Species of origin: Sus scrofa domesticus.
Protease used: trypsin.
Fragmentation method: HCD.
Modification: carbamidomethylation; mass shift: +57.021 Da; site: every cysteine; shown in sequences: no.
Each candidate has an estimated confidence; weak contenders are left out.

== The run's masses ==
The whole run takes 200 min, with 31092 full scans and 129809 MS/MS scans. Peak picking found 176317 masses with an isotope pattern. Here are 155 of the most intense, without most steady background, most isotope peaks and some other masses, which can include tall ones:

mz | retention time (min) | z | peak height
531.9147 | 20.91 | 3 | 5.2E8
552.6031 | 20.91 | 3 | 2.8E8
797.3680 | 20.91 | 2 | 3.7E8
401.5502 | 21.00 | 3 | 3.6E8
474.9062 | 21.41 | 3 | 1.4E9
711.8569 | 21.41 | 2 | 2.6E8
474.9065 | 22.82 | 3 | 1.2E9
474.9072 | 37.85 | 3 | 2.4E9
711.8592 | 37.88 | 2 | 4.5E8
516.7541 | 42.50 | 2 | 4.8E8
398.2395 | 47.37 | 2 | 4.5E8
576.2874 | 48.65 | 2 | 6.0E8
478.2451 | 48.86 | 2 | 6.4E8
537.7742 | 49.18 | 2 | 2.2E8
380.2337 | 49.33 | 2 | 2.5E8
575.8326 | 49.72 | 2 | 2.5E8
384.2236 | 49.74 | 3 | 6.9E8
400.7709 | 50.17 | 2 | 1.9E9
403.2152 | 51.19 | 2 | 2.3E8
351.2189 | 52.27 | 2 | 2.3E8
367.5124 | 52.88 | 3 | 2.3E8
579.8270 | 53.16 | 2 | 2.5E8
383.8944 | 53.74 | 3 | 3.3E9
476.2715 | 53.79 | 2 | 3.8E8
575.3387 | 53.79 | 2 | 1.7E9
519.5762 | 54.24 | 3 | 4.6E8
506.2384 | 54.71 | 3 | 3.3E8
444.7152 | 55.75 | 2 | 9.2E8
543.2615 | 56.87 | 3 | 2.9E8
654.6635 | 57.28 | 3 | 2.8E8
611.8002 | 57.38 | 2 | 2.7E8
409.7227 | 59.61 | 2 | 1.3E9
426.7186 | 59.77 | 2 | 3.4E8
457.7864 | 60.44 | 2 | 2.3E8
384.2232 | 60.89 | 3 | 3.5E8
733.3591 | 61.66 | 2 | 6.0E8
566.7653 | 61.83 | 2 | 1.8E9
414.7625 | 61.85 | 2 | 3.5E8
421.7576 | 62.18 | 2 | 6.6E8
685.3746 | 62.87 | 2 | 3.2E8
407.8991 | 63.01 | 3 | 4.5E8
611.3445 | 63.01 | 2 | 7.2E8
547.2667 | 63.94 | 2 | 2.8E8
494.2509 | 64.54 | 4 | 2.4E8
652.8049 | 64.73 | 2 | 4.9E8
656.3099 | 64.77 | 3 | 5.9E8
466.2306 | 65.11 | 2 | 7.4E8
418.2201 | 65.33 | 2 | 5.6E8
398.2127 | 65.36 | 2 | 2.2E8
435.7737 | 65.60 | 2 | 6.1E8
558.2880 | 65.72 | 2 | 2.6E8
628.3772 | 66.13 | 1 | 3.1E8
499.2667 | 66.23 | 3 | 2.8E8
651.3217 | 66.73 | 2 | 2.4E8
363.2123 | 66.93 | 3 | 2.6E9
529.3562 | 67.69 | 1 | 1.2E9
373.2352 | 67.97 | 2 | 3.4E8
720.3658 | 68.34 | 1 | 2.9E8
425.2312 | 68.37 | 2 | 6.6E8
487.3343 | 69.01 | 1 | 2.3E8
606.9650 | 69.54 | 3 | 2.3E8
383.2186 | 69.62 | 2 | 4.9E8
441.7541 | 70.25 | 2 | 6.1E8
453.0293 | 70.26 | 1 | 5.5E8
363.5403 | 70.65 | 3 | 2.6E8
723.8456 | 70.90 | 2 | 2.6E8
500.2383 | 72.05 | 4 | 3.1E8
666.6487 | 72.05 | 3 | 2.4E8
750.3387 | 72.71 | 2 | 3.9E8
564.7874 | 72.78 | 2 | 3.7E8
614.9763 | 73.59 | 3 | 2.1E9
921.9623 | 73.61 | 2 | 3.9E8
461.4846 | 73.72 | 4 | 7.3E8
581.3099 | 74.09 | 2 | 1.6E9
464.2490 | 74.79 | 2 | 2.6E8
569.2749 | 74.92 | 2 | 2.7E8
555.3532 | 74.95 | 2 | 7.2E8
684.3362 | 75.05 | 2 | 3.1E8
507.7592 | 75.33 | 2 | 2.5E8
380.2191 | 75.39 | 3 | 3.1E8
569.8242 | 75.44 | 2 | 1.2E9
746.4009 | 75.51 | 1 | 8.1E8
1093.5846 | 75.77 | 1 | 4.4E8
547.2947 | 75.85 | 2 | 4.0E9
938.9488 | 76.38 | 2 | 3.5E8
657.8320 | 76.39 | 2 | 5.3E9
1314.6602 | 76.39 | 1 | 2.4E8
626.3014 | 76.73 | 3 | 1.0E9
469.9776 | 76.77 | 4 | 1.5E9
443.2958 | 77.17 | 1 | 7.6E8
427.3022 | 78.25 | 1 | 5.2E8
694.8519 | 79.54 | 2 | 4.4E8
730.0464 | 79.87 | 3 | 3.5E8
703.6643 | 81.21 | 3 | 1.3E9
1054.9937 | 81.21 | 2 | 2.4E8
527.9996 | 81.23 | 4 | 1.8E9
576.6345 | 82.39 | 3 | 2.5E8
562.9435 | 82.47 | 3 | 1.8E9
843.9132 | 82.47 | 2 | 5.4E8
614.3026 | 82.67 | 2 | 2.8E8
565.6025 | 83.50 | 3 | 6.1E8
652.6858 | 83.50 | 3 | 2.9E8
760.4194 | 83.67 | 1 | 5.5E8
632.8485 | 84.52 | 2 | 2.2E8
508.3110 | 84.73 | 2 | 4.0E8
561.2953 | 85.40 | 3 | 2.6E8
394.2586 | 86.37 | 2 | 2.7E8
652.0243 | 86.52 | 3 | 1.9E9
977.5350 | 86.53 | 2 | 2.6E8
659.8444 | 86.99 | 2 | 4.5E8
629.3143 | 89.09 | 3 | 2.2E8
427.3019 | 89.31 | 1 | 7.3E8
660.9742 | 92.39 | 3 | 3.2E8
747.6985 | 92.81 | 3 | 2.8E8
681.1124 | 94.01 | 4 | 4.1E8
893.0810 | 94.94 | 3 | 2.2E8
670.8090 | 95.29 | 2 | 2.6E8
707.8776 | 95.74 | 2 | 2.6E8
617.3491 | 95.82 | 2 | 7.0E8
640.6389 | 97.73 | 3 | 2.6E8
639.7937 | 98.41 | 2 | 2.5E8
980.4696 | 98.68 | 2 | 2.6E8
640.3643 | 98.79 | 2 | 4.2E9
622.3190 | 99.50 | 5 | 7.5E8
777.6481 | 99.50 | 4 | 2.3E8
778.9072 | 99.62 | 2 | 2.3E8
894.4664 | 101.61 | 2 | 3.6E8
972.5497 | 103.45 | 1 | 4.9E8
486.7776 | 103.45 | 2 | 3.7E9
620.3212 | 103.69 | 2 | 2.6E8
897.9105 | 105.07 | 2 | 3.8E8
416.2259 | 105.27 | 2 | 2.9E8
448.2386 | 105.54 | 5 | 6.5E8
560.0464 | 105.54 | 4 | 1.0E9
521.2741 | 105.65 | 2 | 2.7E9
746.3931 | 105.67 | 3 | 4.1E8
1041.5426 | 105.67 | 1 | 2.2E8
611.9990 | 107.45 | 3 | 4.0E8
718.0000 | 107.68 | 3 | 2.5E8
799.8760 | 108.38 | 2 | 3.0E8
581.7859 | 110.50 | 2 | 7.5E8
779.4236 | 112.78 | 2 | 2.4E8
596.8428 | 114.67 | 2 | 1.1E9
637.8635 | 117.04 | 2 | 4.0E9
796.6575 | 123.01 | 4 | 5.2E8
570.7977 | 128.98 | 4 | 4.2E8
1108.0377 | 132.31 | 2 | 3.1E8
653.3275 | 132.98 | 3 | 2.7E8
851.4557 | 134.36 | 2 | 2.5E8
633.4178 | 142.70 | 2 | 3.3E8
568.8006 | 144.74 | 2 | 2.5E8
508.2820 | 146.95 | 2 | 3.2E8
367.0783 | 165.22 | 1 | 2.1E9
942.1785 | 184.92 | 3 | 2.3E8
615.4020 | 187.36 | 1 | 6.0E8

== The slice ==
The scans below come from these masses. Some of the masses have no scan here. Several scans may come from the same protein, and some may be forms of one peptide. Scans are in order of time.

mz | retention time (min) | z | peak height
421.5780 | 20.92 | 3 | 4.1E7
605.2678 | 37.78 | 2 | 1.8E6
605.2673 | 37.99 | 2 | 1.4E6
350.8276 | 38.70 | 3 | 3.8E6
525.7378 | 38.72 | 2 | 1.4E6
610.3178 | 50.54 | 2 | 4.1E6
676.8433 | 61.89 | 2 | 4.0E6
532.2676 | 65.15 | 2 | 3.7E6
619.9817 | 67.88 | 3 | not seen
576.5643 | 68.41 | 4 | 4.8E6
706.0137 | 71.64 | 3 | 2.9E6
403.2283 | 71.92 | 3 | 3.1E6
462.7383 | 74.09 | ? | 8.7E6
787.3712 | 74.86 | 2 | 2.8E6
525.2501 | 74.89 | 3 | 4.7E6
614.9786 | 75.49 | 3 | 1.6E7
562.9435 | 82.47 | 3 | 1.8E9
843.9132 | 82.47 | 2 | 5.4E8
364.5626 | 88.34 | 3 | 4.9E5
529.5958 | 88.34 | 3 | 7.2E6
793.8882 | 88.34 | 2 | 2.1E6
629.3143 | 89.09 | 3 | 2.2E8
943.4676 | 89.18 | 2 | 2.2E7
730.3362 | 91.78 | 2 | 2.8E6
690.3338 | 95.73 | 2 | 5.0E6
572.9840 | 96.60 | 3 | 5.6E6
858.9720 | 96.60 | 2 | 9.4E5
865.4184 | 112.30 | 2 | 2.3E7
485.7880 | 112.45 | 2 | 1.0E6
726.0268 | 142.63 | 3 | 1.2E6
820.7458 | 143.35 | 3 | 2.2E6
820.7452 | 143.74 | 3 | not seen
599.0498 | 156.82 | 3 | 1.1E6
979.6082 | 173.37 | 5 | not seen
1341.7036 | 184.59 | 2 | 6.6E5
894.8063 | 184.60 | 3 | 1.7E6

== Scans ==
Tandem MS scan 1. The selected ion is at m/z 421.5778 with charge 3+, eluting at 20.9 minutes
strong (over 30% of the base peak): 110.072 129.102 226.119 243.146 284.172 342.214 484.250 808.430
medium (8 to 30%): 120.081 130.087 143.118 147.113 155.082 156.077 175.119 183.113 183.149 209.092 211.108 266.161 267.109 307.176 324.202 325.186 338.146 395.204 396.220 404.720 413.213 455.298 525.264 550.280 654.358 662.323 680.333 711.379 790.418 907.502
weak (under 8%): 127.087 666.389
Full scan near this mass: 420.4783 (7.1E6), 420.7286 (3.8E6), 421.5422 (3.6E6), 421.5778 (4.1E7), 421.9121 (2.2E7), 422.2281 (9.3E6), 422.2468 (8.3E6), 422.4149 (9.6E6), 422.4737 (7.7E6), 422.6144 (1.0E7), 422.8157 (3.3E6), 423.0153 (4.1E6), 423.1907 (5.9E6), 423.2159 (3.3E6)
Suggested sequence: LNKVPGGLAEHK, firm
Protein: Decorin (DCN, Q9XSD9)
Fragment ions: 147.113 is y1 +K, 284.172 is y2 +H, 413.213 is y3 +E, 484.250 is y4 +A, 654.358 is y6 +GL, 711.379 is y7 +G, 808.430 is y8 +P, 404.720 is y8++, 907.502 is y9 +V, 455.298 is b4, 666.389 is b7 +PGG, 129.102 is y1-H2O, 130.087 is y1-NH3, 266.161 is y2-H2O, 395.204 is y3-H2O, 790.418 is y8-H2O, 211.108 is b2-NH3, 325.186 is b7-NH3++, 127.087 is internal PG-CO, 155.082 is internal PG, 243.146 is internal NK, 267.109 is internal EH, 338.146 is internal AEH, 342.214 is internal NKV, 525.264 is internal PGGLAE, 110.072 is immonium H

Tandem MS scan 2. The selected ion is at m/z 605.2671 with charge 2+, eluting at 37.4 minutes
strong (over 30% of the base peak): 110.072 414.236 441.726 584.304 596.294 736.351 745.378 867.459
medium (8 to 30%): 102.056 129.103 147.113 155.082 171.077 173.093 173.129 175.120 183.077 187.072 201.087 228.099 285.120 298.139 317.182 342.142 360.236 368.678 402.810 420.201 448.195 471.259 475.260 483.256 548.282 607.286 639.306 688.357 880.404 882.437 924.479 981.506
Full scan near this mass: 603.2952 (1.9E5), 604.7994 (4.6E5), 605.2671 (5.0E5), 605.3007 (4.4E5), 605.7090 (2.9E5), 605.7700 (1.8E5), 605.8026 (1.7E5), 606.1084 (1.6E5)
Suggested sequence: EAEGSPAEYEK, firm
Protein: Nuclear autoantigenic sperm protein (NASP, A0A5G2QJ28)
Fragment ions: 147.113 is y1 +K, 639.306 is y5, 736.351 is y6 +P, 368.678 is y6++, 880.404 is y8 +GS, 201.087 is b2 +EA, 129.103 is y1-H2O, 183.077 is b2-H2O, 102.056 is a1, 173.093 is a2, 298.139 is internal PAE

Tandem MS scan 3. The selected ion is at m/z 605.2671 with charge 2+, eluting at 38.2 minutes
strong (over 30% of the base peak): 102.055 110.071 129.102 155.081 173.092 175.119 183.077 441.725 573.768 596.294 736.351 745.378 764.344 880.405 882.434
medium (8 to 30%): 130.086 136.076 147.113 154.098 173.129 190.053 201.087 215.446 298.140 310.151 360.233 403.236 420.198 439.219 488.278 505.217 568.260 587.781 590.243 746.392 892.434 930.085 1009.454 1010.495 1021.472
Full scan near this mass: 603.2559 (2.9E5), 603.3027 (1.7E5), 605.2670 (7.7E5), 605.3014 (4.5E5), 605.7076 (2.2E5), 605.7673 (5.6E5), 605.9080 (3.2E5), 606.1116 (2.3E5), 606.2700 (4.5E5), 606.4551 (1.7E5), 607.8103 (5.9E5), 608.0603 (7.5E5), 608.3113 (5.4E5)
Same precursor as scan 2. The peaks in common include that scan's b2, y1, y6 and y8.
Suggested sequence: EAEGSPAEYEK, firm
Protein: Nuclear autoantigenic sperm protein (NASP, A0A5G2QJ28)
Fragment ions: 147.113 is y1 +K, 439.219 is y3 +YE, 568.260 is y4 +E, 736.351 is y6 +PA, 880.405 is y8 +GS, 1009.454 is y9 +E, 201.087 is b2 +EA, 129.102 is y1-H2O, 130.086 is y1-NH3, 183.077 is b2-H2O, 102.055 is a1, 173.092 is a2, 298.140 is internal PAE, 590.243 is internal PAEYE, 136.076 is immonium Y

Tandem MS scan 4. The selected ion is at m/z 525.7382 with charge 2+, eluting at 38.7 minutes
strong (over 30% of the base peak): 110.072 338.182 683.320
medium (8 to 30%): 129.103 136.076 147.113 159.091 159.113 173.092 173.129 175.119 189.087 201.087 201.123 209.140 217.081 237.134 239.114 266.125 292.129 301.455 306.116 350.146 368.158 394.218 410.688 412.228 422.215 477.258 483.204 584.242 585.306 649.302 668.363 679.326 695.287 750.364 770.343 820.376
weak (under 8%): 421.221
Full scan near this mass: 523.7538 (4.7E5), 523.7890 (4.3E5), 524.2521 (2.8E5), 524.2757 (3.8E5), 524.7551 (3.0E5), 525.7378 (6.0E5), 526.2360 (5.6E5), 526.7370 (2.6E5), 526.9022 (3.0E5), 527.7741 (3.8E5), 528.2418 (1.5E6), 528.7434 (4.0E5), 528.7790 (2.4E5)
Suggested sequence: ETHVMDYR, firm
Protein: Proteasome activator complex subunit 2 (PSME2, Q863Z0)
Fragment ions: 175.119 is y1 +R, 338.182 is y2 +Y, 584.242 is y4 +MD, 683.320 is y5 +V, 820.376 is y6 +H, 410.688 is y6++, 368.158 is b3 +ETH, 350.146 is b3-H2O, 695.287 is b6-H2O, 209.140 is internal HV-CO, 237.134 is internal HV, 239.114 is internal TH, 483.204 is internal HVMD, 110.072 is immonium H, 136.076 is immonium Y

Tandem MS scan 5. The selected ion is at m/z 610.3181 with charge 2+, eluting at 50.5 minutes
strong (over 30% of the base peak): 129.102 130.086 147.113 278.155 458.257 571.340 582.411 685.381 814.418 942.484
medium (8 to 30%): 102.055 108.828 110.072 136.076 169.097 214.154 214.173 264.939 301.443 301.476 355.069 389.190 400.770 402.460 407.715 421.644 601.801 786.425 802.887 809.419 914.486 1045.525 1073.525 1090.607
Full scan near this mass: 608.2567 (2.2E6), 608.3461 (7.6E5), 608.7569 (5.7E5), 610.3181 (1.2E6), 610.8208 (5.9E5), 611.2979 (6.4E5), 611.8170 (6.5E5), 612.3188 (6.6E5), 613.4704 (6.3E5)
Suggested sequence: RMAVLNEQMK, firm
Protein: Nuclear autoantigenic sperm protein (NASP, A0A5G2QJ28)
Fragment ions: 147.113 is y1 +K, 278.155 is y2 +M, 458.257 is b4, 571.340 is b5 +L, 685.381 is b6 +N, 814.418 is b7 +E, 407.715 is b7++, 942.484 is b8 +Q, 1073.525 is b9 +M, 129.102 is y1-H2O, 130.086 is y1-NH3, 389.190 is y3-NH3, 914.486 is y8-H2O, 1045.525 is y9-H2O, 786.425 is a7, 601.801 is prec-NH3++, 102.055 is immonium E

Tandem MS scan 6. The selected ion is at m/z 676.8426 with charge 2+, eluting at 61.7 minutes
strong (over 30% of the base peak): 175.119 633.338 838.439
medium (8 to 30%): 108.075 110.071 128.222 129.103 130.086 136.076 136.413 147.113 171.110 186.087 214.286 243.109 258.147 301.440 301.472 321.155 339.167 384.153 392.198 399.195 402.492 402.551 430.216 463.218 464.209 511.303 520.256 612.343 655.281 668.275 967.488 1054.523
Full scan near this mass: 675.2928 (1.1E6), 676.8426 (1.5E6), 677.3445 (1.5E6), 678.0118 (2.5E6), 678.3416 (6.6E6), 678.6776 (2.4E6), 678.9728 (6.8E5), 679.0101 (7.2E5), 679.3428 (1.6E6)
Suggested sequence: GAGLSEPETPAAPR, firm
Protein: Protein phosphatase 1F (PPM1F, A0A8D1HBJ9)
Fragment ions: 175.119 is y1 +R, 511.303 is y5, 612.343 is y6 +T, 838.439 is y8 +PE, 967.488 is y9 +E, 1054.523 is y10 +S, 186.087 is b3 +GAG, 258.147 is internal GLS

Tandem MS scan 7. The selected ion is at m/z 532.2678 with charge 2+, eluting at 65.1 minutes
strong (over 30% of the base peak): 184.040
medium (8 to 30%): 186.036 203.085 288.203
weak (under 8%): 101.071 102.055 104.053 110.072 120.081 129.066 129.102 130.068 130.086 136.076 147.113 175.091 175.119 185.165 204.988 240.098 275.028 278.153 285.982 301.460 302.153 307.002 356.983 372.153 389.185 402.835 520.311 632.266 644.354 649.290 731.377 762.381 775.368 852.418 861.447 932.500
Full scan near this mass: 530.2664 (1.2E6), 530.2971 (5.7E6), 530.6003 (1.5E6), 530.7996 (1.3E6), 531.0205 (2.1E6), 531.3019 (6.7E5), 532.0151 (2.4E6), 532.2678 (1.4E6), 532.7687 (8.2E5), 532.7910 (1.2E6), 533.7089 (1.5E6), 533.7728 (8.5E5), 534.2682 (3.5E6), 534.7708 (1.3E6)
Compared with scan 5, the neutral mass is about 156.10 Da lighter. The peaks in common include that scan's y1 and y2. Shifted by that mass: that scan's b4 to 302.153 (b3 here).
Suggested sequence: MAVLNEQMK, firm
Protein: Nuclear autoantigenic sperm protein (NASP, A0A5G2QJ28)
Fragment ions: 147.113 is y1 +K, 278.153 is y2 +M, 649.290 is y5 +NEQ, 762.381 is y6 +L, 861.447 is y7 +V, 203.085 is b2 +MA, 302.153 is b3 +V, 129.102 is y1-H2O, 130.086 is y1-NH3, 389.185 is y3-NH3, 632.266 is y5-NH3, 175.091 is a2, 101.071 is immonium Q, 102.055 is immonium E, 104.053 is immonium M

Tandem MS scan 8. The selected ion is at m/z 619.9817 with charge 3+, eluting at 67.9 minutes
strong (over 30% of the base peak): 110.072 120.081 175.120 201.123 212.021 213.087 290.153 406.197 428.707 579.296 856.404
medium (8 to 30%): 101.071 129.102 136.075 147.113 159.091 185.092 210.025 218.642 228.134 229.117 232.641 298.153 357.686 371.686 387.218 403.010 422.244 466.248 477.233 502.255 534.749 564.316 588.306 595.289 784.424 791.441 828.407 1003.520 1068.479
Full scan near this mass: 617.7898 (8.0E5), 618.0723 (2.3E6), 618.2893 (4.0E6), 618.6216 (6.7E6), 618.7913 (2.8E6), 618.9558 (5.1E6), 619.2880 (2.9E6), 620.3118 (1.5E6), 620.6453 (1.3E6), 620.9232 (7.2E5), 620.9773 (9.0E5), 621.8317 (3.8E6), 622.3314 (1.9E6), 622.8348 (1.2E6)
Suggested sequence: RLGH(+15.99)DFNPNVQAAFQK, tentative
Protein: Hemoglobin subunit beta (HBB, P02067) (or a close relative), if the peptide is right
Fragment ions: 147.113 is y1 +K, 422.244 is y3 +FQ, 564.316 is y5 +AA, 791.441 is y7 +VQ, 595.289 is b5, 298.153 is b5++, 371.686 is b6++ +F, 856.404 is b7 +N, 428.707 is b7++, 477.233 is b8++ +P, 129.102 is y1-H2O, 828.407 is a7, 290.153 is internal AAF, 101.071 is immonium Q, 110.072 is immonium H, 120.081 is immonium F

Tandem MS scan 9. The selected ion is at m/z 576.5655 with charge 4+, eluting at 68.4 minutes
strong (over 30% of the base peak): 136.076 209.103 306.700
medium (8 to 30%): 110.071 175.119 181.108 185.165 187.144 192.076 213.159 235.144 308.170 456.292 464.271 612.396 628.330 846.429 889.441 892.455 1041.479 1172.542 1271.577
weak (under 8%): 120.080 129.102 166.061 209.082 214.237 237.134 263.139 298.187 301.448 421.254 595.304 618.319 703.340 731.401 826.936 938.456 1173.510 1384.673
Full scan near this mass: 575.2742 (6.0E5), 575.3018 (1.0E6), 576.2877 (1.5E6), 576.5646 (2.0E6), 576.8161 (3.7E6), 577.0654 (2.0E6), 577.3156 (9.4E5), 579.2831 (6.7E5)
Suggested sequence: AHVIVMAATNRPN(+0.98)SIDPALRR, tentative or AHVIVMAATN(+0.98)RPNSIDPALRR, speculative
The peaks do not settle the modification site.
Protein: Transitional endoplasmic reticulum ATPase (VCP, P03974)
Fragment ions for the first candidate: 175.119 is y1 +R, 612.396 is y5, 306.700 is y5++, 464.271 is y8++ +SID, 826.936 is y15++, 892.455 is y16++ +M, 595.304 is y16+++, 628.330 is y17+++ +V, 209.103 is b2 +AH, 308.170 is b3 +V, 421.254 is b4 +I, 846.429 is b16++, 298.187 is y5-NH3++, 181.108 is a2, 185.165 is internal VI-CO, 213.159 is internal VI, 237.134 is internal HV, 110.071 is immonium H

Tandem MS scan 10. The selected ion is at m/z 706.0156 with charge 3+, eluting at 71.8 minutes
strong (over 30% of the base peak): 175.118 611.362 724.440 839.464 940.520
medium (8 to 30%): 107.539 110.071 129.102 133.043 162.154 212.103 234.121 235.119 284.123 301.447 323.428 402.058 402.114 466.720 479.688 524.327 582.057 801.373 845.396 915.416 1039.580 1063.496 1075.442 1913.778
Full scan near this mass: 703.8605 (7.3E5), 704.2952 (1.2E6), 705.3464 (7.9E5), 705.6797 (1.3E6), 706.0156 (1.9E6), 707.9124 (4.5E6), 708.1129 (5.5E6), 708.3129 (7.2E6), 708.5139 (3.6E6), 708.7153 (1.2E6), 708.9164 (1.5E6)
Suggested sequence: KPADGASSSNCVTDISHLVR with an M+2 precursor, firm
Protein: Nuclear autoantigenic sperm protein (NASP, A0A5G2QJ28)
Fragment ions: 175.118 is y1 +R, 524.327 is y4 +HLV, 611.362 is y5 +S, 724.440 is y6 +I, 839.464 is y7 +D, 940.520 is y8 +T, 1039.580 is y9 +V, 235.119 is b5++, 801.373 is b9, 915.416 is b10 +N, 1075.442 is b11 +C, 284.123 is internal PAD, 110.071 is immonium H, 133.043 is immonium C(cam)

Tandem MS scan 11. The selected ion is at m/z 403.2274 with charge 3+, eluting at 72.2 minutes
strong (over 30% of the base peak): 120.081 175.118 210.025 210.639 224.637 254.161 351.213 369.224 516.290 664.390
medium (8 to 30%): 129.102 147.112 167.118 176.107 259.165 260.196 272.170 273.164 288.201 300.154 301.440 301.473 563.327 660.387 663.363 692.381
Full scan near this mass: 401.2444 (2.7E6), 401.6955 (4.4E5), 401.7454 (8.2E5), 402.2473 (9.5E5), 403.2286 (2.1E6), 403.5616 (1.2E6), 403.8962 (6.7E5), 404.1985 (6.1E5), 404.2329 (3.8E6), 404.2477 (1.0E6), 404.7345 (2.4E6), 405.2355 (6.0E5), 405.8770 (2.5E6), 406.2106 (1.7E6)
Suggested sequence: PRPPPFFPPR, firm
Protein: Antibacterial protein PR-39 (PR39, P80054)
Fragment ions: 175.118 is y1 +R, 272.170 is y2 +P, 369.224 is y3 +P, 516.290 is y4 +F, 663.363 is y5 +F, 254.161 is b2 +PR, 351.213 is b3 +P, 176.107 is b3++, 224.637 is b4++ +P, 273.164 is b5++ +P, 692.381 is b6 +F, 664.390 is a6, 120.081 is immonium F

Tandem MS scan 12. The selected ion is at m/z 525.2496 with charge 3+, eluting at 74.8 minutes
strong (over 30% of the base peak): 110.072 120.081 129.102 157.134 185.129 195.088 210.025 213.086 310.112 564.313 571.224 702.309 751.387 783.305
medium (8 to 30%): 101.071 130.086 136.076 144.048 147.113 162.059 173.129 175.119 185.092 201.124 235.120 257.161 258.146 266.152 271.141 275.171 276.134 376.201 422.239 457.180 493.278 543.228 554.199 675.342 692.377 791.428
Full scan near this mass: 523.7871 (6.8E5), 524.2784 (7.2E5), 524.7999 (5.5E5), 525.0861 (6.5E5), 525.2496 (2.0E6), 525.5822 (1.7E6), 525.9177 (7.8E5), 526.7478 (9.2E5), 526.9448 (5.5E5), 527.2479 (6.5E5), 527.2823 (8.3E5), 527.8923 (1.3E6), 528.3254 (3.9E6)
Suggested sequence: GHDFNPDVQAAFQK, firm
Protein: Hemoglobin subunit beta (HBB, P02067) (or a close relative)
Fragment ions: 147.113 is y1 +K, 275.171 is y2 +Q, 422.239 is y3 +F, 493.278 is y4 +A, 564.313 is y5 +A, 692.377 is y6 +Q, 195.088 is b2 +GH, 310.112 is b3 +D, 457.180 is b4 +F, 571.224 is b5 +N, 783.305 is b7 +PD, 129.102 is y1-H2O, 130.086 is y1-NH3, 257.161 is y2-H2O, 258.146 is y2-NH3, 675.342 is y6-NH3, 554.199 is b5-NH3, 543.228 is a5, 185.092 is internal PD-CO, 213.086 is internal PD, 271.141 is internal QAA, 276.134 is internal FQ, 101.071 is immonium Q, 110.072 is immonium H, 120.081 is immonium F

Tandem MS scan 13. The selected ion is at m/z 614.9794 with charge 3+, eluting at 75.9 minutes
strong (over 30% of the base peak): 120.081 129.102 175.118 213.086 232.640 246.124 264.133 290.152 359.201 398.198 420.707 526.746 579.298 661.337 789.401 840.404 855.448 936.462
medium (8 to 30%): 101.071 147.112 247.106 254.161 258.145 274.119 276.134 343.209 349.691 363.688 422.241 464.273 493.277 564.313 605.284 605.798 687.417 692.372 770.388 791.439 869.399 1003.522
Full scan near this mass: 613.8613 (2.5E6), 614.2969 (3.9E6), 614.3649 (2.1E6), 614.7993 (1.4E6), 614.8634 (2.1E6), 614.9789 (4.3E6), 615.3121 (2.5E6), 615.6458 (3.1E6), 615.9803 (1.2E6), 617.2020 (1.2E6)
Compared with scan 12, the neutral mass is about 269.19 Da heavier. Recurring here: that scan's y1, y3, y4, y5 and y6. Shifted by that mass: scan 12's b2 to 464.273 (b4 here), b3 to 579.298 (b5 here), b5 to 840.404 (b7 here).
Suggested sequence: RLGHDFNPDVQAAFQK, firm
Protein: Hemoglobin subunit beta (HBB, P02067) (or a close relative)
Fragment ions: 147.112 is y1 +K, 422.241 is y3 +FQ, 493.277 is y4 +A, 564.313 is y5 +A, 692.372 is y6 +Q, 791.439 is y7 +V, 1003.522 is y9 +PD, 464.273 is b4, 232.640 is b4++, 579.298 is b5 +D, 290.152 is b5++, 363.688 is b6++ +F, 840.404 is b7 +N, 420.707 is b7++, 526.746 is b9++ +PD, 129.102 is y1-H2O, 258.145 is y2-NH3, 213.086 is internal PD, 276.134 is internal FQ, 101.071 is immonium Q, 120.081 is immonium F

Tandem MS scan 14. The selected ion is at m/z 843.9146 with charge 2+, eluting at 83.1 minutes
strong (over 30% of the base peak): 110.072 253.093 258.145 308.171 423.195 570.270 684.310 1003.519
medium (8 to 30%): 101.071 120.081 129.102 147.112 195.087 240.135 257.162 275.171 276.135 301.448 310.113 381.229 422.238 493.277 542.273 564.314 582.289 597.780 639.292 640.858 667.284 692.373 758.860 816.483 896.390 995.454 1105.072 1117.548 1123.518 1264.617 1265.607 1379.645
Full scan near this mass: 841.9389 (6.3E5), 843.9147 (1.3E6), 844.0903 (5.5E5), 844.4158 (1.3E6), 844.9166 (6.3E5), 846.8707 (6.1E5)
Relative to scan 12, this peptide measures about 113.09 Da heavier. Shared peaks include that scan's y1, y2, y3, y4, y5 and y6. Shifted by that mass: that scan's b2 to 308.171 (b3 here), b3 to 423.195 (b4 here), b4 to 570.270 (b5 here), b5 to 684.310 (b6 here), b7 to 896.390 (b8 here).
Suggested sequence: LGHDFNPDVQAAFQK, firm
Protein: Hemoglobin subunit beta (HBB, P02067) (or a close relative)
Fragment ions: 147.112 is y1 +K, 275.171 is y2 +Q, 422.238 is y3 +F, 493.277 is y4 +A, 564.314 is y5 +A, 692.373 is y6 +Q, 1003.519 is y9 +PDV, 1117.548 is y10 +N, 1264.617 is y11 +F, 1379.645 is y12 +D, 758.860 is y13++ +H, 308.171 is b3 +LGH, 423.195 is b4 +D, 570.270 is b5 +F, 684.310 is b6 +N, 896.390 is b8 +PD, 995.454 is b9 +V, 1123.518 is b10 +Q, 597.780 is b11++ +A, 129.102 is y1-H2O, 257.162 is y2-H2O, 258.145 is y2-NH3, 667.284 is b6-NH3, 542.273 is a5, 195.087 is internal GH, 253.093 is internal HD, 276.135 is internal FQ, 310.113 is internal GHD, 582.289 is internal PDVQAA, 101.071 is immonium Q, 110.072 is immonium H, 120.081 is immonium F

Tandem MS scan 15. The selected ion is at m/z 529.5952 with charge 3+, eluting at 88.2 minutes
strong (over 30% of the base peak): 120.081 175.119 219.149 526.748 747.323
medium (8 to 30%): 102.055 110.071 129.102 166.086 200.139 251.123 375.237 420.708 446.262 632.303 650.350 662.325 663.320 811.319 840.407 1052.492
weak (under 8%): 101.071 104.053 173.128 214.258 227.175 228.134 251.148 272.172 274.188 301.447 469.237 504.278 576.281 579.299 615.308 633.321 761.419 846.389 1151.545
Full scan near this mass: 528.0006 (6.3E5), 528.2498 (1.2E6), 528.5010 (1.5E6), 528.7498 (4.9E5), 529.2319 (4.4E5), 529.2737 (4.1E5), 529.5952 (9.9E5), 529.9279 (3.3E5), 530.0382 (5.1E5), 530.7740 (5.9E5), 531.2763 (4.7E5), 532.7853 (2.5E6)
Compared with scan 13, the neutral mass is about 256.15 Da lighter. Recurring here: scan 13's b5, b7, b7++ and b9++. Shifted by that mass: that scan's y3 to 166.086 (y1 here).
Suggested sequence: RLGHDFNPDVQAAF, good
Protein: Hemoglobin subunit beta (HBB, P02067) (or a close relative)
Fragment ions: 166.086 is y1 +F, 579.299 is b5, 840.407 is b7 +FN, 420.708 is b7++, 469.237 is b8++ +P, 1052.492 is b9 +D, 526.748 is b9++, 1151.545 is b10 +V, 576.281 is b10++, 632.303 is y6-H2O, 446.262 is b4-H2O, 200.139 is internal VQ-CO, 228.134 is internal VQ, 101.071 is immonium Q, 110.071 is immonium H, 120.081 is immonium F

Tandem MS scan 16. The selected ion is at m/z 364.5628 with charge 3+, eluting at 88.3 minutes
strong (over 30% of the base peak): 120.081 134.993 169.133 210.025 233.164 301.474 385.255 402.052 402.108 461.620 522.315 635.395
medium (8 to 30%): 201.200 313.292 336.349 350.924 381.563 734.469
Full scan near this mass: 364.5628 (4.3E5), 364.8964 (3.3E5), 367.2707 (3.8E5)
Suggested sequence: LFPVLHPLR, firm
Protein: L-fucose kinase (A0A8D0QM25)
Fragment ions: 385.255 is y3 +PLR, 522.315 is y4 +H, 635.395 is y5 +L, 734.469 is y6 +V, 233.164 is a2, 120.081 is immonium F

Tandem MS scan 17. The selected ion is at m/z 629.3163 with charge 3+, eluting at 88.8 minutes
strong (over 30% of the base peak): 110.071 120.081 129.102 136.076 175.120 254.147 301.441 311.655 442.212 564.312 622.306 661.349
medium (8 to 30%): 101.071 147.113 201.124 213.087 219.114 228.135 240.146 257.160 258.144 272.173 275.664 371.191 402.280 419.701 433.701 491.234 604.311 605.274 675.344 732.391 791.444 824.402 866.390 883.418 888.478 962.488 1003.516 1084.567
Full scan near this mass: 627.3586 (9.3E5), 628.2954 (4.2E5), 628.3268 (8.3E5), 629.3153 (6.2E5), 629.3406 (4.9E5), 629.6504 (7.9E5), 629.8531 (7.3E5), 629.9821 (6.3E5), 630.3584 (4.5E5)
Suggested sequence: (+43.01)-RLGHDFNPDVQAAFQK, speculative
Protein: Hemoglobin subunit beta (HBB, P02067) (or a close relative), if the peptide is right
Fragment ions: 147.113 is y1 +K, 564.312 is y5, 791.444 is y7 +VQ, 1003.516 is y9 +PD, 254.147 is b4++, 622.306 is b5 +D, 311.655 is b5++, 883.418 is b7 +FN, 442.212 is b7++, 129.102 is y1-H2O, 257.160 is y2-H2O, 258.144 is y2-NH3, 675.344 is y6-NH3, 605.274 is b5-NH3, 866.390 is b7-NH3, 433.701 is b7-NH3++, 213.087 is internal PD, 219.114 is internal AF, 228.135 is internal VQ, 101.071 is immonium Q, 110.071 is immonium H, 120.081 is immonium F

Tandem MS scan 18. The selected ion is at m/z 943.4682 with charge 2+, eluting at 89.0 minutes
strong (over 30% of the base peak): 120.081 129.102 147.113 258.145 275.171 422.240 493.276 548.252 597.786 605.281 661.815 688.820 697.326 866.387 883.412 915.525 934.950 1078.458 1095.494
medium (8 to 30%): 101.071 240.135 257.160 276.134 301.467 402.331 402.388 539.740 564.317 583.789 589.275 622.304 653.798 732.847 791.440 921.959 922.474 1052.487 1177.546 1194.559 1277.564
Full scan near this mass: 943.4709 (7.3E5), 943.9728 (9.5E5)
Suggested sequence: no reliable match

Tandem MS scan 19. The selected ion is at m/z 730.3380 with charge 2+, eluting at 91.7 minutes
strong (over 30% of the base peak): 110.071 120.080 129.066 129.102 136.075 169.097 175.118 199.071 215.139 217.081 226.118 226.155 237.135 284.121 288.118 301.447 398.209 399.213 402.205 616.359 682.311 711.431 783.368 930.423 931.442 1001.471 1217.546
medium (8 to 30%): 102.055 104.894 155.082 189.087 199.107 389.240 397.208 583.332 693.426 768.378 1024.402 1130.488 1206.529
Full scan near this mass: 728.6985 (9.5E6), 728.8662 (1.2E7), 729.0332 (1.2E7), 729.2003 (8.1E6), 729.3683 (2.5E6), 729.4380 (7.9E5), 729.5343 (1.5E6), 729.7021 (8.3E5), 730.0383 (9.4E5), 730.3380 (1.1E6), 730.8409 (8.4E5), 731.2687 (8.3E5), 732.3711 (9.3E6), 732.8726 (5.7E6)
Suggested sequence: EISEAFTSTGFDR, firm
Protein: Bcl-2 Bcl-2 homology region 1-3 domain-containing protein (A0A8D0NLX7)
Fragment ions: 175.118 is y1 +R, 682.311 is y6, 783.368 is y7 +T, 930.423 is y8 +F, 1001.471 is y9 +A, 1217.546 is y11 +SE, 102.055 is a1, 215.139 is a2, 288.118 is internal SEA, 120.080 is immonium F

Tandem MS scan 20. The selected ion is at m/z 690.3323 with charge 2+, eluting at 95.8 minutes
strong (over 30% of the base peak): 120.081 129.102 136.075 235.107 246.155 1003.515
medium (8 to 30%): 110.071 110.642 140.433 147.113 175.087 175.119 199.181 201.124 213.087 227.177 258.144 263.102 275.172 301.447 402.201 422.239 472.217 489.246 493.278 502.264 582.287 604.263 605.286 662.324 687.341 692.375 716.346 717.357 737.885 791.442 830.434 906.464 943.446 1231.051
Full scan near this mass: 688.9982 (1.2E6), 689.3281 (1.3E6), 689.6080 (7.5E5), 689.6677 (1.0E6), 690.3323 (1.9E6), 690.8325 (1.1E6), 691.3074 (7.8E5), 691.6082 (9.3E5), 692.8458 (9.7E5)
Relative to scan 12, the neutral mass is about 194.08 Da lighter. Shared peaks include that scan's y1, y2, y3, y4 and y6. Shifted by that mass: scan 12's b4 to 263.102 (b2 here).
Suggested sequence: DFNPDVQAAFQK, firm
Protein: Hemoglobin subunit beta (HBB, P02067) (or a close relative)
Fragment ions: 147.113 is y1 +K, 275.172 is y2 +Q, 422.239 is y3 +F, 493.278 is y4 +A, 692.375 is y6 +QA, 791.442 is y7 +V, 906.464 is y8 +D, 1003.515 is y9 +P, 502.264 is y9++, 263.102 is b2 +DF, 129.102 is y1-H2O, 258.144 is y2-NH3, 235.107 is a2, 213.087 is internal PD, 582.287 is internal PDVQAA, 120.081 is immonium F

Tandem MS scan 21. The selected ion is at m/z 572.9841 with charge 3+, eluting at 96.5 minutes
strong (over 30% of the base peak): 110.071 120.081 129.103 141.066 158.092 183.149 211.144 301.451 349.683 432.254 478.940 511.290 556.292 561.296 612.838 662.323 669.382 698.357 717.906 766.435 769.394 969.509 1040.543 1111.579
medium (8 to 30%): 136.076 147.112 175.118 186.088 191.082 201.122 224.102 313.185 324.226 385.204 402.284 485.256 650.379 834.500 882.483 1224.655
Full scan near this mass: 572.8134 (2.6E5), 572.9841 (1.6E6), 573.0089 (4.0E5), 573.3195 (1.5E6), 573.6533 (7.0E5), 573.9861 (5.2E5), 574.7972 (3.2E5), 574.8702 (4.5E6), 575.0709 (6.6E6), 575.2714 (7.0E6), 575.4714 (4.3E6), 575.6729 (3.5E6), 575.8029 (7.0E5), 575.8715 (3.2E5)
Suggested sequence: NAPPLLAASLAHEAVSR, firm
Protein: Protein phosphatase 1F (PPM1F, A0A8D1HBJ9)
Fragment ions: 175.118 is y1 +R, 432.254 is y4 +AVS, 561.296 is y5 +E, 698.357 is y6 +H, 349.683 is y6++, 769.394 is y7 +A, 385.204 is y7++, 882.483 is y8 +L, 969.509 is y9 +S, 485.256 is y9++, 1040.543 is y10 +A, 1111.579 is y11 +A, 556.292 is y11++, 1224.655 is y12 +L, 612.838 is y12++, 669.382 is y13++ +L, 717.906 is y14++ +P, 478.940 is y14+++, 766.435 is y15++ +P, 511.290 is y15+++, 186.088 is b2 +NA, 158.092 is a2, 183.149 is internal PL-CO, 201.122 is internal SL, 211.144 is internal PL, 324.226 is internal PLL, 110.071 is immonium H

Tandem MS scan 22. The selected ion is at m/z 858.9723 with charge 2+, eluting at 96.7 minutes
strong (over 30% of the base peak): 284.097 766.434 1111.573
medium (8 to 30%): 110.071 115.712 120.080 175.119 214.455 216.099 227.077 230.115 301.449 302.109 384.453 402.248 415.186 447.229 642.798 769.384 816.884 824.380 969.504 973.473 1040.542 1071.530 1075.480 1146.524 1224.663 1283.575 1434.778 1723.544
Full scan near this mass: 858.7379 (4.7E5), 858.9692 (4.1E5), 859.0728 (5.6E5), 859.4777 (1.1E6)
Same neutral mass as scan 21, at another charge and at about the same time. Recurring here: scan 21's y1, y7, y9, y10, y11, y12 and y15++.
Suggested sequence: NAPPLLAASLAHEAVSR, firm
Protein: Protein phosphatase 1F (PPM1F, A0A8D1HBJ9)
Fragment ions: 175.119 is y1 +R, 769.384 is y7, 969.504 is y9 +SL, 1040.542 is y10 +A, 1111.573 is y11 +A, 1224.663 is y12 +L, 1434.778 is y14 +PL, 766.434 is y15++ +P, 110.071 is immonium H

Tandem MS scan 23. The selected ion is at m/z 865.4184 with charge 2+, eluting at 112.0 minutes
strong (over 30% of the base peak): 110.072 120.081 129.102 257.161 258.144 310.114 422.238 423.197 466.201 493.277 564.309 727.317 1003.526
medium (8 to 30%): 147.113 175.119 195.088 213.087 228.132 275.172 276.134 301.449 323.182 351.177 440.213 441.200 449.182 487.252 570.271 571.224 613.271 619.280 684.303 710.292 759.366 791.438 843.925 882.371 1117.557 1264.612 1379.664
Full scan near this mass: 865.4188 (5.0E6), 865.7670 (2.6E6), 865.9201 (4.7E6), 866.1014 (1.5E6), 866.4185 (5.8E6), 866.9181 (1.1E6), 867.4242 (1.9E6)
Against scan 14, this peptide measures about 43.01 Da heavier. Recurring here: scan 14's y2, y3, y4, y5, y9, y10, y11 and y12. Shifted by that mass, divided by the ion's charge: scan 14's b3 to 351.177, b4 to 466.201, b5 to 613.271, b6 to 727.317, b11++ to 619.280.
Suggested sequence: (+43.01)-LGHDFNPDVQAAFQK, fair
Protein: Hemoglobin subunit beta (HBB, P02067) (or a close relative), if the peptide is right
Fragment ions: 147.113 is y1 +K, 275.172 is y2 +Q, 422.238 is y3 +F, 493.277 is y4 +A, 564.309 is y5 +A, 791.438 is y7 +VQ, 1003.526 is y9 +PD, 1117.557 is y10 +N, 1264.612 is y11 +F, 1379.664 is y12 +D, 351.177 is b3 +(+43.01)-LGH, 466.201 is b4 +D, 613.271 is b5 +F, 727.317 is b6 +N, 619.280 is b11++, 257.161 is y2-H2O, 258.144 is y2-NH3, 710.292 is b6-NH3, 129.102 is a1, 323.182 is a3, 195.088 is internal GH, 213.087 is internal PD, 228.132 is internal VQ, 276.134 is internal FQ, 310.114 is internal GHD, 440.213 is internal PDVQ, 110.072 is immonium H, 120.081 is immonium F

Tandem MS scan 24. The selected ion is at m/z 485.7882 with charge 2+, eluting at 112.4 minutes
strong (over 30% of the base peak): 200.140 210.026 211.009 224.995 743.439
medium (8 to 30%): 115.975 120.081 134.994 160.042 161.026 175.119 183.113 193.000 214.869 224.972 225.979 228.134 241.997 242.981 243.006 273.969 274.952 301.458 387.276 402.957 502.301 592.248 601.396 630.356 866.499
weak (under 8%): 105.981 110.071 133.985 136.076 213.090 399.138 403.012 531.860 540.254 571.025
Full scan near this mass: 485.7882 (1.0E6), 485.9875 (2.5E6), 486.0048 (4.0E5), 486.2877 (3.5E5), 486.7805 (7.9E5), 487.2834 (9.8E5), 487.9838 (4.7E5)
Suggested sequence: NLLQDVLR, firm
Protein: L-fucose kinase (A0A8D0QM25)
Fragment ions: 175.119 is y1 +R, 387.276 is y3 +VL, 502.301 is y4 +D, 630.356 is y5 +Q, 743.439 is y6 +L, 228.134 is b2 +NL, 200.140 is a2

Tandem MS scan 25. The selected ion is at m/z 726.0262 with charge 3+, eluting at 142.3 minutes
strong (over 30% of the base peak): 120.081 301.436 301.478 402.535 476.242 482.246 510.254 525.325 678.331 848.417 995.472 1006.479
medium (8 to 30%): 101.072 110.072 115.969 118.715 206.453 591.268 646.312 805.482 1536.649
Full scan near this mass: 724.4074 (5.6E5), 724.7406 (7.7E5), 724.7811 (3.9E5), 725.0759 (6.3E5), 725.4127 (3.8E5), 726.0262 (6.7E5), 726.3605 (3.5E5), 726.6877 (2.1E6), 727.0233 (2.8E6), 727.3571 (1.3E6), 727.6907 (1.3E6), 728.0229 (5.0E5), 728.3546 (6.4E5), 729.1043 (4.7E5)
Suggested sequence: HVCLPAFNQLFGLSDSVDR with an M+1 precursor, good
Protein: Protein phosphatase 1F (PPM1F, A0A8D1HBJ9)
Fragment ions: 476.242 is y4, 591.268 is y5 +D, 848.417 is y8 +GLS, 995.472 is y9 +F, 510.254 is b4, 678.331 is b6 +PA, 101.072 is immonium Q, 110.072 is immonium H, 120.081 is immonium F

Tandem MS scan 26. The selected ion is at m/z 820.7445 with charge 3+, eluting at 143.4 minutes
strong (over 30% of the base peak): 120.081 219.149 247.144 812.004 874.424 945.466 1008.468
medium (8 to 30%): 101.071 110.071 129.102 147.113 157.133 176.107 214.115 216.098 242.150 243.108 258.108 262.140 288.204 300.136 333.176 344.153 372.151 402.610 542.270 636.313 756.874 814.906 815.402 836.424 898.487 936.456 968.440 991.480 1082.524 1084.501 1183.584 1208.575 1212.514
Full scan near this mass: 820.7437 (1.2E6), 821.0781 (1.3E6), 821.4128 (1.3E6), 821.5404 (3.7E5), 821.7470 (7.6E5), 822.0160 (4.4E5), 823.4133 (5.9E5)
Suggested sequence: VFTNQELVQAFTHAPAMLEADK, good
Protein: Activator of 90 kDa heat shock protein ATPase homolog 1 (A0A8D1MXQ8)
Fragment ions: 147.113 is y1 +K, 262.140 is y2 +D, 333.176 is y3 +A, 874.424 is y8, 945.466 is y9 +A, 1082.524 is y10 +H, 1183.584 is y11 +T, 814.906 is y15++, 247.144 is b2 +VF, 129.102 is y1-H2O, 815.402 is b7-NH3, 219.149 is a2, 216.098 is internal TN, 243.108 is internal NQ, 258.108 is internal QE, 300.136 is internal PAM, 372.151 is internal NQE, 101.071 is immonium Q, 110.071 is immonium H, 120.081 is immonium F

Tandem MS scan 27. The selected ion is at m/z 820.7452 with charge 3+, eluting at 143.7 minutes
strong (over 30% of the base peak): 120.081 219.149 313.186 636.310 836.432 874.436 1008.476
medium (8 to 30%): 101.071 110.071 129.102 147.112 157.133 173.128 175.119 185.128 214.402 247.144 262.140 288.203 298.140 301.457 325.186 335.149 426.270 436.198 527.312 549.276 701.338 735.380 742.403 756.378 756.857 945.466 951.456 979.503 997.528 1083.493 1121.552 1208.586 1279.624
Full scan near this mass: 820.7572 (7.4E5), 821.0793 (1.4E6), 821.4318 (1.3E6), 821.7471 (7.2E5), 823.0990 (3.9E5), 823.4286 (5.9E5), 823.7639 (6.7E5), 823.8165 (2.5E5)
The same precursor as scan 26 and at about the same time. The peaks in common include that scan's b2, y1, y2, y8 and y9.
Suggested sequence: VFTNQELVQAFTHAPAMLEADK, good
Protein: Activator of 90 kDa heat shock protein ATPase homolog 1 (A0A8D1MXQ8)
Fragment ions: 147.112 is y1 +K, 262.140 is y2 +D, 874.436 is y8, 945.466 is y9 +A, 701.338 is y13++, 247.144 is b2 +VF, 129.102 is y1-H2O, 756.378 is y14-H2O++, 756.857 is y14-NH3++, 219.149 is a2, 101.071 is immonium Q, 110.071 is immonium H, 120.081 is immonium F
Likely co-fragmented peptide: AIQLTQSPASLAASLGDTVSITCR [z=3] - 175.119 is y1, 185.128 is b2, 313.186 is b3, 335.149 is y2, 426.270 is b4, 436.198 is y3, 549.276 is y4, 636.310 is y5, 735.380 is y6, 836.432 is y7, 951.456 is y8, 997.528 is b10, 1008.476 is y9, 1208.586 is y11, 1279.624 is y12

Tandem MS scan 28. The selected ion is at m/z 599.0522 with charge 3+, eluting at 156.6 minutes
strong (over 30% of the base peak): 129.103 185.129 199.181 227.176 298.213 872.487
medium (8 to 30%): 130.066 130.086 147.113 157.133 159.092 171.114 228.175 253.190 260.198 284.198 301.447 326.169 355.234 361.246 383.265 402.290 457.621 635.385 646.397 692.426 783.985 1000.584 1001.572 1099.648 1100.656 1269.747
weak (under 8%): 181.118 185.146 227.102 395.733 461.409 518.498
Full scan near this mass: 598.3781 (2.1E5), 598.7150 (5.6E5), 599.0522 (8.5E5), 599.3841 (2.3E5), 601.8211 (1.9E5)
Suggested sequence: ILALLGLVKPEVWTLK with an M+2 precursor, firm
Protein: Proteasome activator complex subunit 2 (PSME2, Q863Z0)
Fragment ions: 147.113 is y1 +K, 260.198 is y2 +L, 361.246 is y3 +T, 646.397 is y5 +VW, 872.487 is y7 +PE, 1000.584 is y8 +K, 1099.648 is y9 +V, 1269.747 is y11 +GL, 635.385 is y11++, 783.985 is y14++ +ALL, 227.176 is b2 +IL, 298.213 is b3 +A, 129.103 is y1-H2O, 130.086 is y1-NH3, 199.181 is a2, 157.133 is internal LA-CO, 171.114 is internal LG, 185.129 is internal LA, 227.102 is internal PE, 284.198 is internal LLG, 326.169 is internal PEV, 355.234 is internal ALLG, 383.265 is internal LGLV, 159.092 is immonium W, 1100.656 is y9 iso1

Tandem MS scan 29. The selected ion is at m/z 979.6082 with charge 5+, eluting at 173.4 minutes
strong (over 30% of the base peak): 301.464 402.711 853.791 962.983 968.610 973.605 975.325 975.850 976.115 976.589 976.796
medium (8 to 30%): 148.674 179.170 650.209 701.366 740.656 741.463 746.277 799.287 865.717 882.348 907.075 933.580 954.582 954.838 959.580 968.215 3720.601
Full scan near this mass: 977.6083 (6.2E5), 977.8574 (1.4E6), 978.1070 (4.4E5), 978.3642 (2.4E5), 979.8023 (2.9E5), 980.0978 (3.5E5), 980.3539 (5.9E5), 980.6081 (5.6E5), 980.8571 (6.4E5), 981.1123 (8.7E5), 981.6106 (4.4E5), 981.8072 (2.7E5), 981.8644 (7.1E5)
Suggested sequence: unknown

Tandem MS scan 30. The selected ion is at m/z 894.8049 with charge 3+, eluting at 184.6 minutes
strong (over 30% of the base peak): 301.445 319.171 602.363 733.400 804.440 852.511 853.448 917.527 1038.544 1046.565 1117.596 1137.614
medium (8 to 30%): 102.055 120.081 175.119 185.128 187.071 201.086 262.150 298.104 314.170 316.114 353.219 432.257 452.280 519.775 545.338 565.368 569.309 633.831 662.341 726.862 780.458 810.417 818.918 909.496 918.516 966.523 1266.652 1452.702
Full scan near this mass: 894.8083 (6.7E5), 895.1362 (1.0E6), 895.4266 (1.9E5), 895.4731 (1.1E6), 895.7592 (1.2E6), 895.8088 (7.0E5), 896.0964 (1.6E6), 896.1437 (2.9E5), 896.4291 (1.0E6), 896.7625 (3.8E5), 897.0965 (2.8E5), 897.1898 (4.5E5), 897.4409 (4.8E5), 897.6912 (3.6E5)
Suggested sequence: VPGVVLSQEEVEGELAELAMGLLGSR, fair or PVGVVLSQEEVEGELAELAMGLLGSR, speculative
The peaks leave doubt about the order of one residue pair.
Protein: Protein phosphatase 1F (PPM1F, A0A8D1HBJ9), if the peptide is right
Fragment ions for the first candidate: 175.119 is y1 +R, 262.150 is y2 +S, 319.171 is y3 +G, 432.257 is y4 +L, 545.338 is y5 +L, 602.363 is y6 +G, 733.400 is y7 +M, 804.440 is y8 +A, 917.527 is y9 +L, 1046.565 is y10 +E, 1117.596 is y11 +A, 810.417 is y23+++, 353.219 is b4, 452.280 is b5 +V, 565.368 is b6 +L, 780.458 is b8 +SQ, 909.496 is b9 +E, 1038.544 is b10 +E, 1137.614 is b11 +V, 1266.652 is b12 +E, 1452.702 is b14 +GE, 185.128 is internal LA, 187.071 is internal EG, 201.086 is internal AE, 298.104 is internal EGE-H2O, 314.170 is internal ELA, 316.114 is internal EGE, 102.055 is immonium E

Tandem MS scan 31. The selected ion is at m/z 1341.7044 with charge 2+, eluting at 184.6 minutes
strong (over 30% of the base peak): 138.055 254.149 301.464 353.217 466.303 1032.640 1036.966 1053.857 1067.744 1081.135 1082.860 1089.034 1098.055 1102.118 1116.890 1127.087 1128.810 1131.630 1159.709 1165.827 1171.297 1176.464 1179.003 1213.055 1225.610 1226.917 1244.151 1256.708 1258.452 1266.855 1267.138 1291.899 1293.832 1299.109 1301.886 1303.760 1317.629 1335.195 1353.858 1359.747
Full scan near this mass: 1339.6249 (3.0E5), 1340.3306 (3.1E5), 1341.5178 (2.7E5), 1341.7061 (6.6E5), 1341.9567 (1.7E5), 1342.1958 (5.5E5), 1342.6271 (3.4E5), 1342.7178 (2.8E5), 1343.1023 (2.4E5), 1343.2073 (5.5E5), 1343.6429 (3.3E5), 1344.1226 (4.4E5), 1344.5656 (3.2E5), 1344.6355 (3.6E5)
Suggested sequence: VPGVVLSQEEVEGELAELAMGLLGSR, tentative
Protein: Protein phosphatase 1F (PPM1F, A0A8D1HBJ9), if the peptide is right
Fragment ions: 1359.747 is y13, 254.149 is b3 +VPG, 353.217 is b4 +V

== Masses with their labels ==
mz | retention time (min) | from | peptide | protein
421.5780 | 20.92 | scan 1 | LNKVPGGLAEHK | DCN
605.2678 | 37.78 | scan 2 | EAEGSPAEYEK | NASP
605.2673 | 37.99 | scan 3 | EAEGSPAEYEK | NASP
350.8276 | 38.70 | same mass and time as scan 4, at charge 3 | ETHVMDYR | PSME2
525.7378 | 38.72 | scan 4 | ETHVMDYR | PSME2
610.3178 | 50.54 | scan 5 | RMAVLNEQMK | NASP
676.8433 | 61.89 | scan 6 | GAGLSEPETPAAPR | PPM1F
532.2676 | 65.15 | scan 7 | MAVLNEQMK | NASP
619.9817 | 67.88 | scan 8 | RLGH(+15.99)DFNPNVQAAFQK (only a guess) | HBB (or a close relative), if the peptide is right
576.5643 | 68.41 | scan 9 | AHVIVMAATNRPN(+0.98)SIDPALRR (site uncertain) | VCP
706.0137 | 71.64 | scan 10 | KPADGASSSNCVTDISHLVR with an M+2 precursor | NASP
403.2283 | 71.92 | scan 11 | PRPPPFFPPR | PR39
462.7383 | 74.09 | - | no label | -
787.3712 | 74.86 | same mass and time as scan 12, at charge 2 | GHDFNPDVQAAFQK | HBB (or a close relative)
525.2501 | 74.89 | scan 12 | GHDFNPDVQAAFQK | HBB (or a close relative)
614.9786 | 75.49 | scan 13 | RLGHDFNPDVQAAFQK | HBB (or a close relative)
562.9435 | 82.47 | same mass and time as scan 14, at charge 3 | LGHDFNPDVQAAFQK | HBB (or a close relative)
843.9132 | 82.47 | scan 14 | LGHDFNPDVQAAFQK | HBB (or a close relative)
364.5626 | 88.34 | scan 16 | LFPVLHPLR | L-fucose kinase (A0A8D0QM25)
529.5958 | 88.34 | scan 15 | RLGHDFNPDVQAAF | HBB (or a close relative)
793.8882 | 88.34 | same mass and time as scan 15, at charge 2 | RLGHDFNPDVQAAF | HBB (or a close relative)
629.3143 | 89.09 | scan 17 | (+43.01)-RLGHDFNPDVQAAFQK (only a guess) | HBB (or a close relative), if the peptide is right
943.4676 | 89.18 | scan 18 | no label | -
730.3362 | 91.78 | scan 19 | EISEAFTSTGFDR | Bcl-2 Bcl-2 homology region 1-3 domain-containing protein (A0A8D0NLX7)
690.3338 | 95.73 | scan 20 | DFNPDVQAAFQK | HBB (or a close relative)
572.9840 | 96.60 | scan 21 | NAPPLLAASLAHEAVSR | PPM1F
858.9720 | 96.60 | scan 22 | NAPPLLAASLAHEAVSR | PPM1F
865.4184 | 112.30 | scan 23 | (+43.01)-LGHDFNPDVQAAFQK (uncertain) | HBB (or a close relative), if the peptide is right
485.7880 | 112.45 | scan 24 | NLLQDVLR | L-fucose kinase (A0A8D0QM25)
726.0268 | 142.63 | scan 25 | HVCLPAFNQLFGLSDSVDR with an M+1 precursor | PPM1F
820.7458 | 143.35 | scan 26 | VFTNQELVQAFTHAPAMLEADK | Activator of 90 kDa heat shock protein ATPase homolog 1 (A0A8D1MXQ8)
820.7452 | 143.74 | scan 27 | VFTNQELVQAFTHAPAMLEADK | Activator of 90 kDa heat shock protein ATPase homolog 1 (A0A8D1MXQ8)
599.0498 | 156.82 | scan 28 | ILALLGLVKPEVWTLK with an M+2 precursor | PSME2
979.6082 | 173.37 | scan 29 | no label | -
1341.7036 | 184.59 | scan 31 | VPGVVLSQEEVEGELAELAMGLLGSR (uncertain) | PPM1F, if the peptide is right
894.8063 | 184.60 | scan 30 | VPGVVLSQEEVEGELAELAMGLLGSR (uncertain) | PPM1F, if the peptide is right

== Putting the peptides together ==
- Scans 2, 3, 5, 7 and 10: 4 peptides of Nuclear autoantigenic sperm protein (NASP, A0A5G2QJ28). These scans cover residues 607-627 and 688-707 of its 810 residues.
- Scans 4 and 28: 2 peptides of Proteasome activator complex subunit 2 (PSME2, Q863Z0). These scans cover residues 100-115 and 181-188 of its 239 residues.
- Scans 6, 21, 22 and 25: 3 peptides of Protein phosphatase 1F (PPM1F, A0A8D1HBJ9). These scans cover residues 67-83, 169-187 and 422-435 of its 436 residues. Scans 30 and 31 may belong here too.
- Scans 12, 13, 14, 15 and 20: 5 peptides of Hemoglobin subunit beta (HBB, P02067). These scans cover residues 118-133 of its 147 residues. Each could also come from a close relative. Scans 8, 17 and 23 may belong here too.
- Scans 16 and 24: 2 peptides of L-fucose kinase (A0A8D0QM25). These scans cover residues 492-500 and 942-949 of its 1106 residues.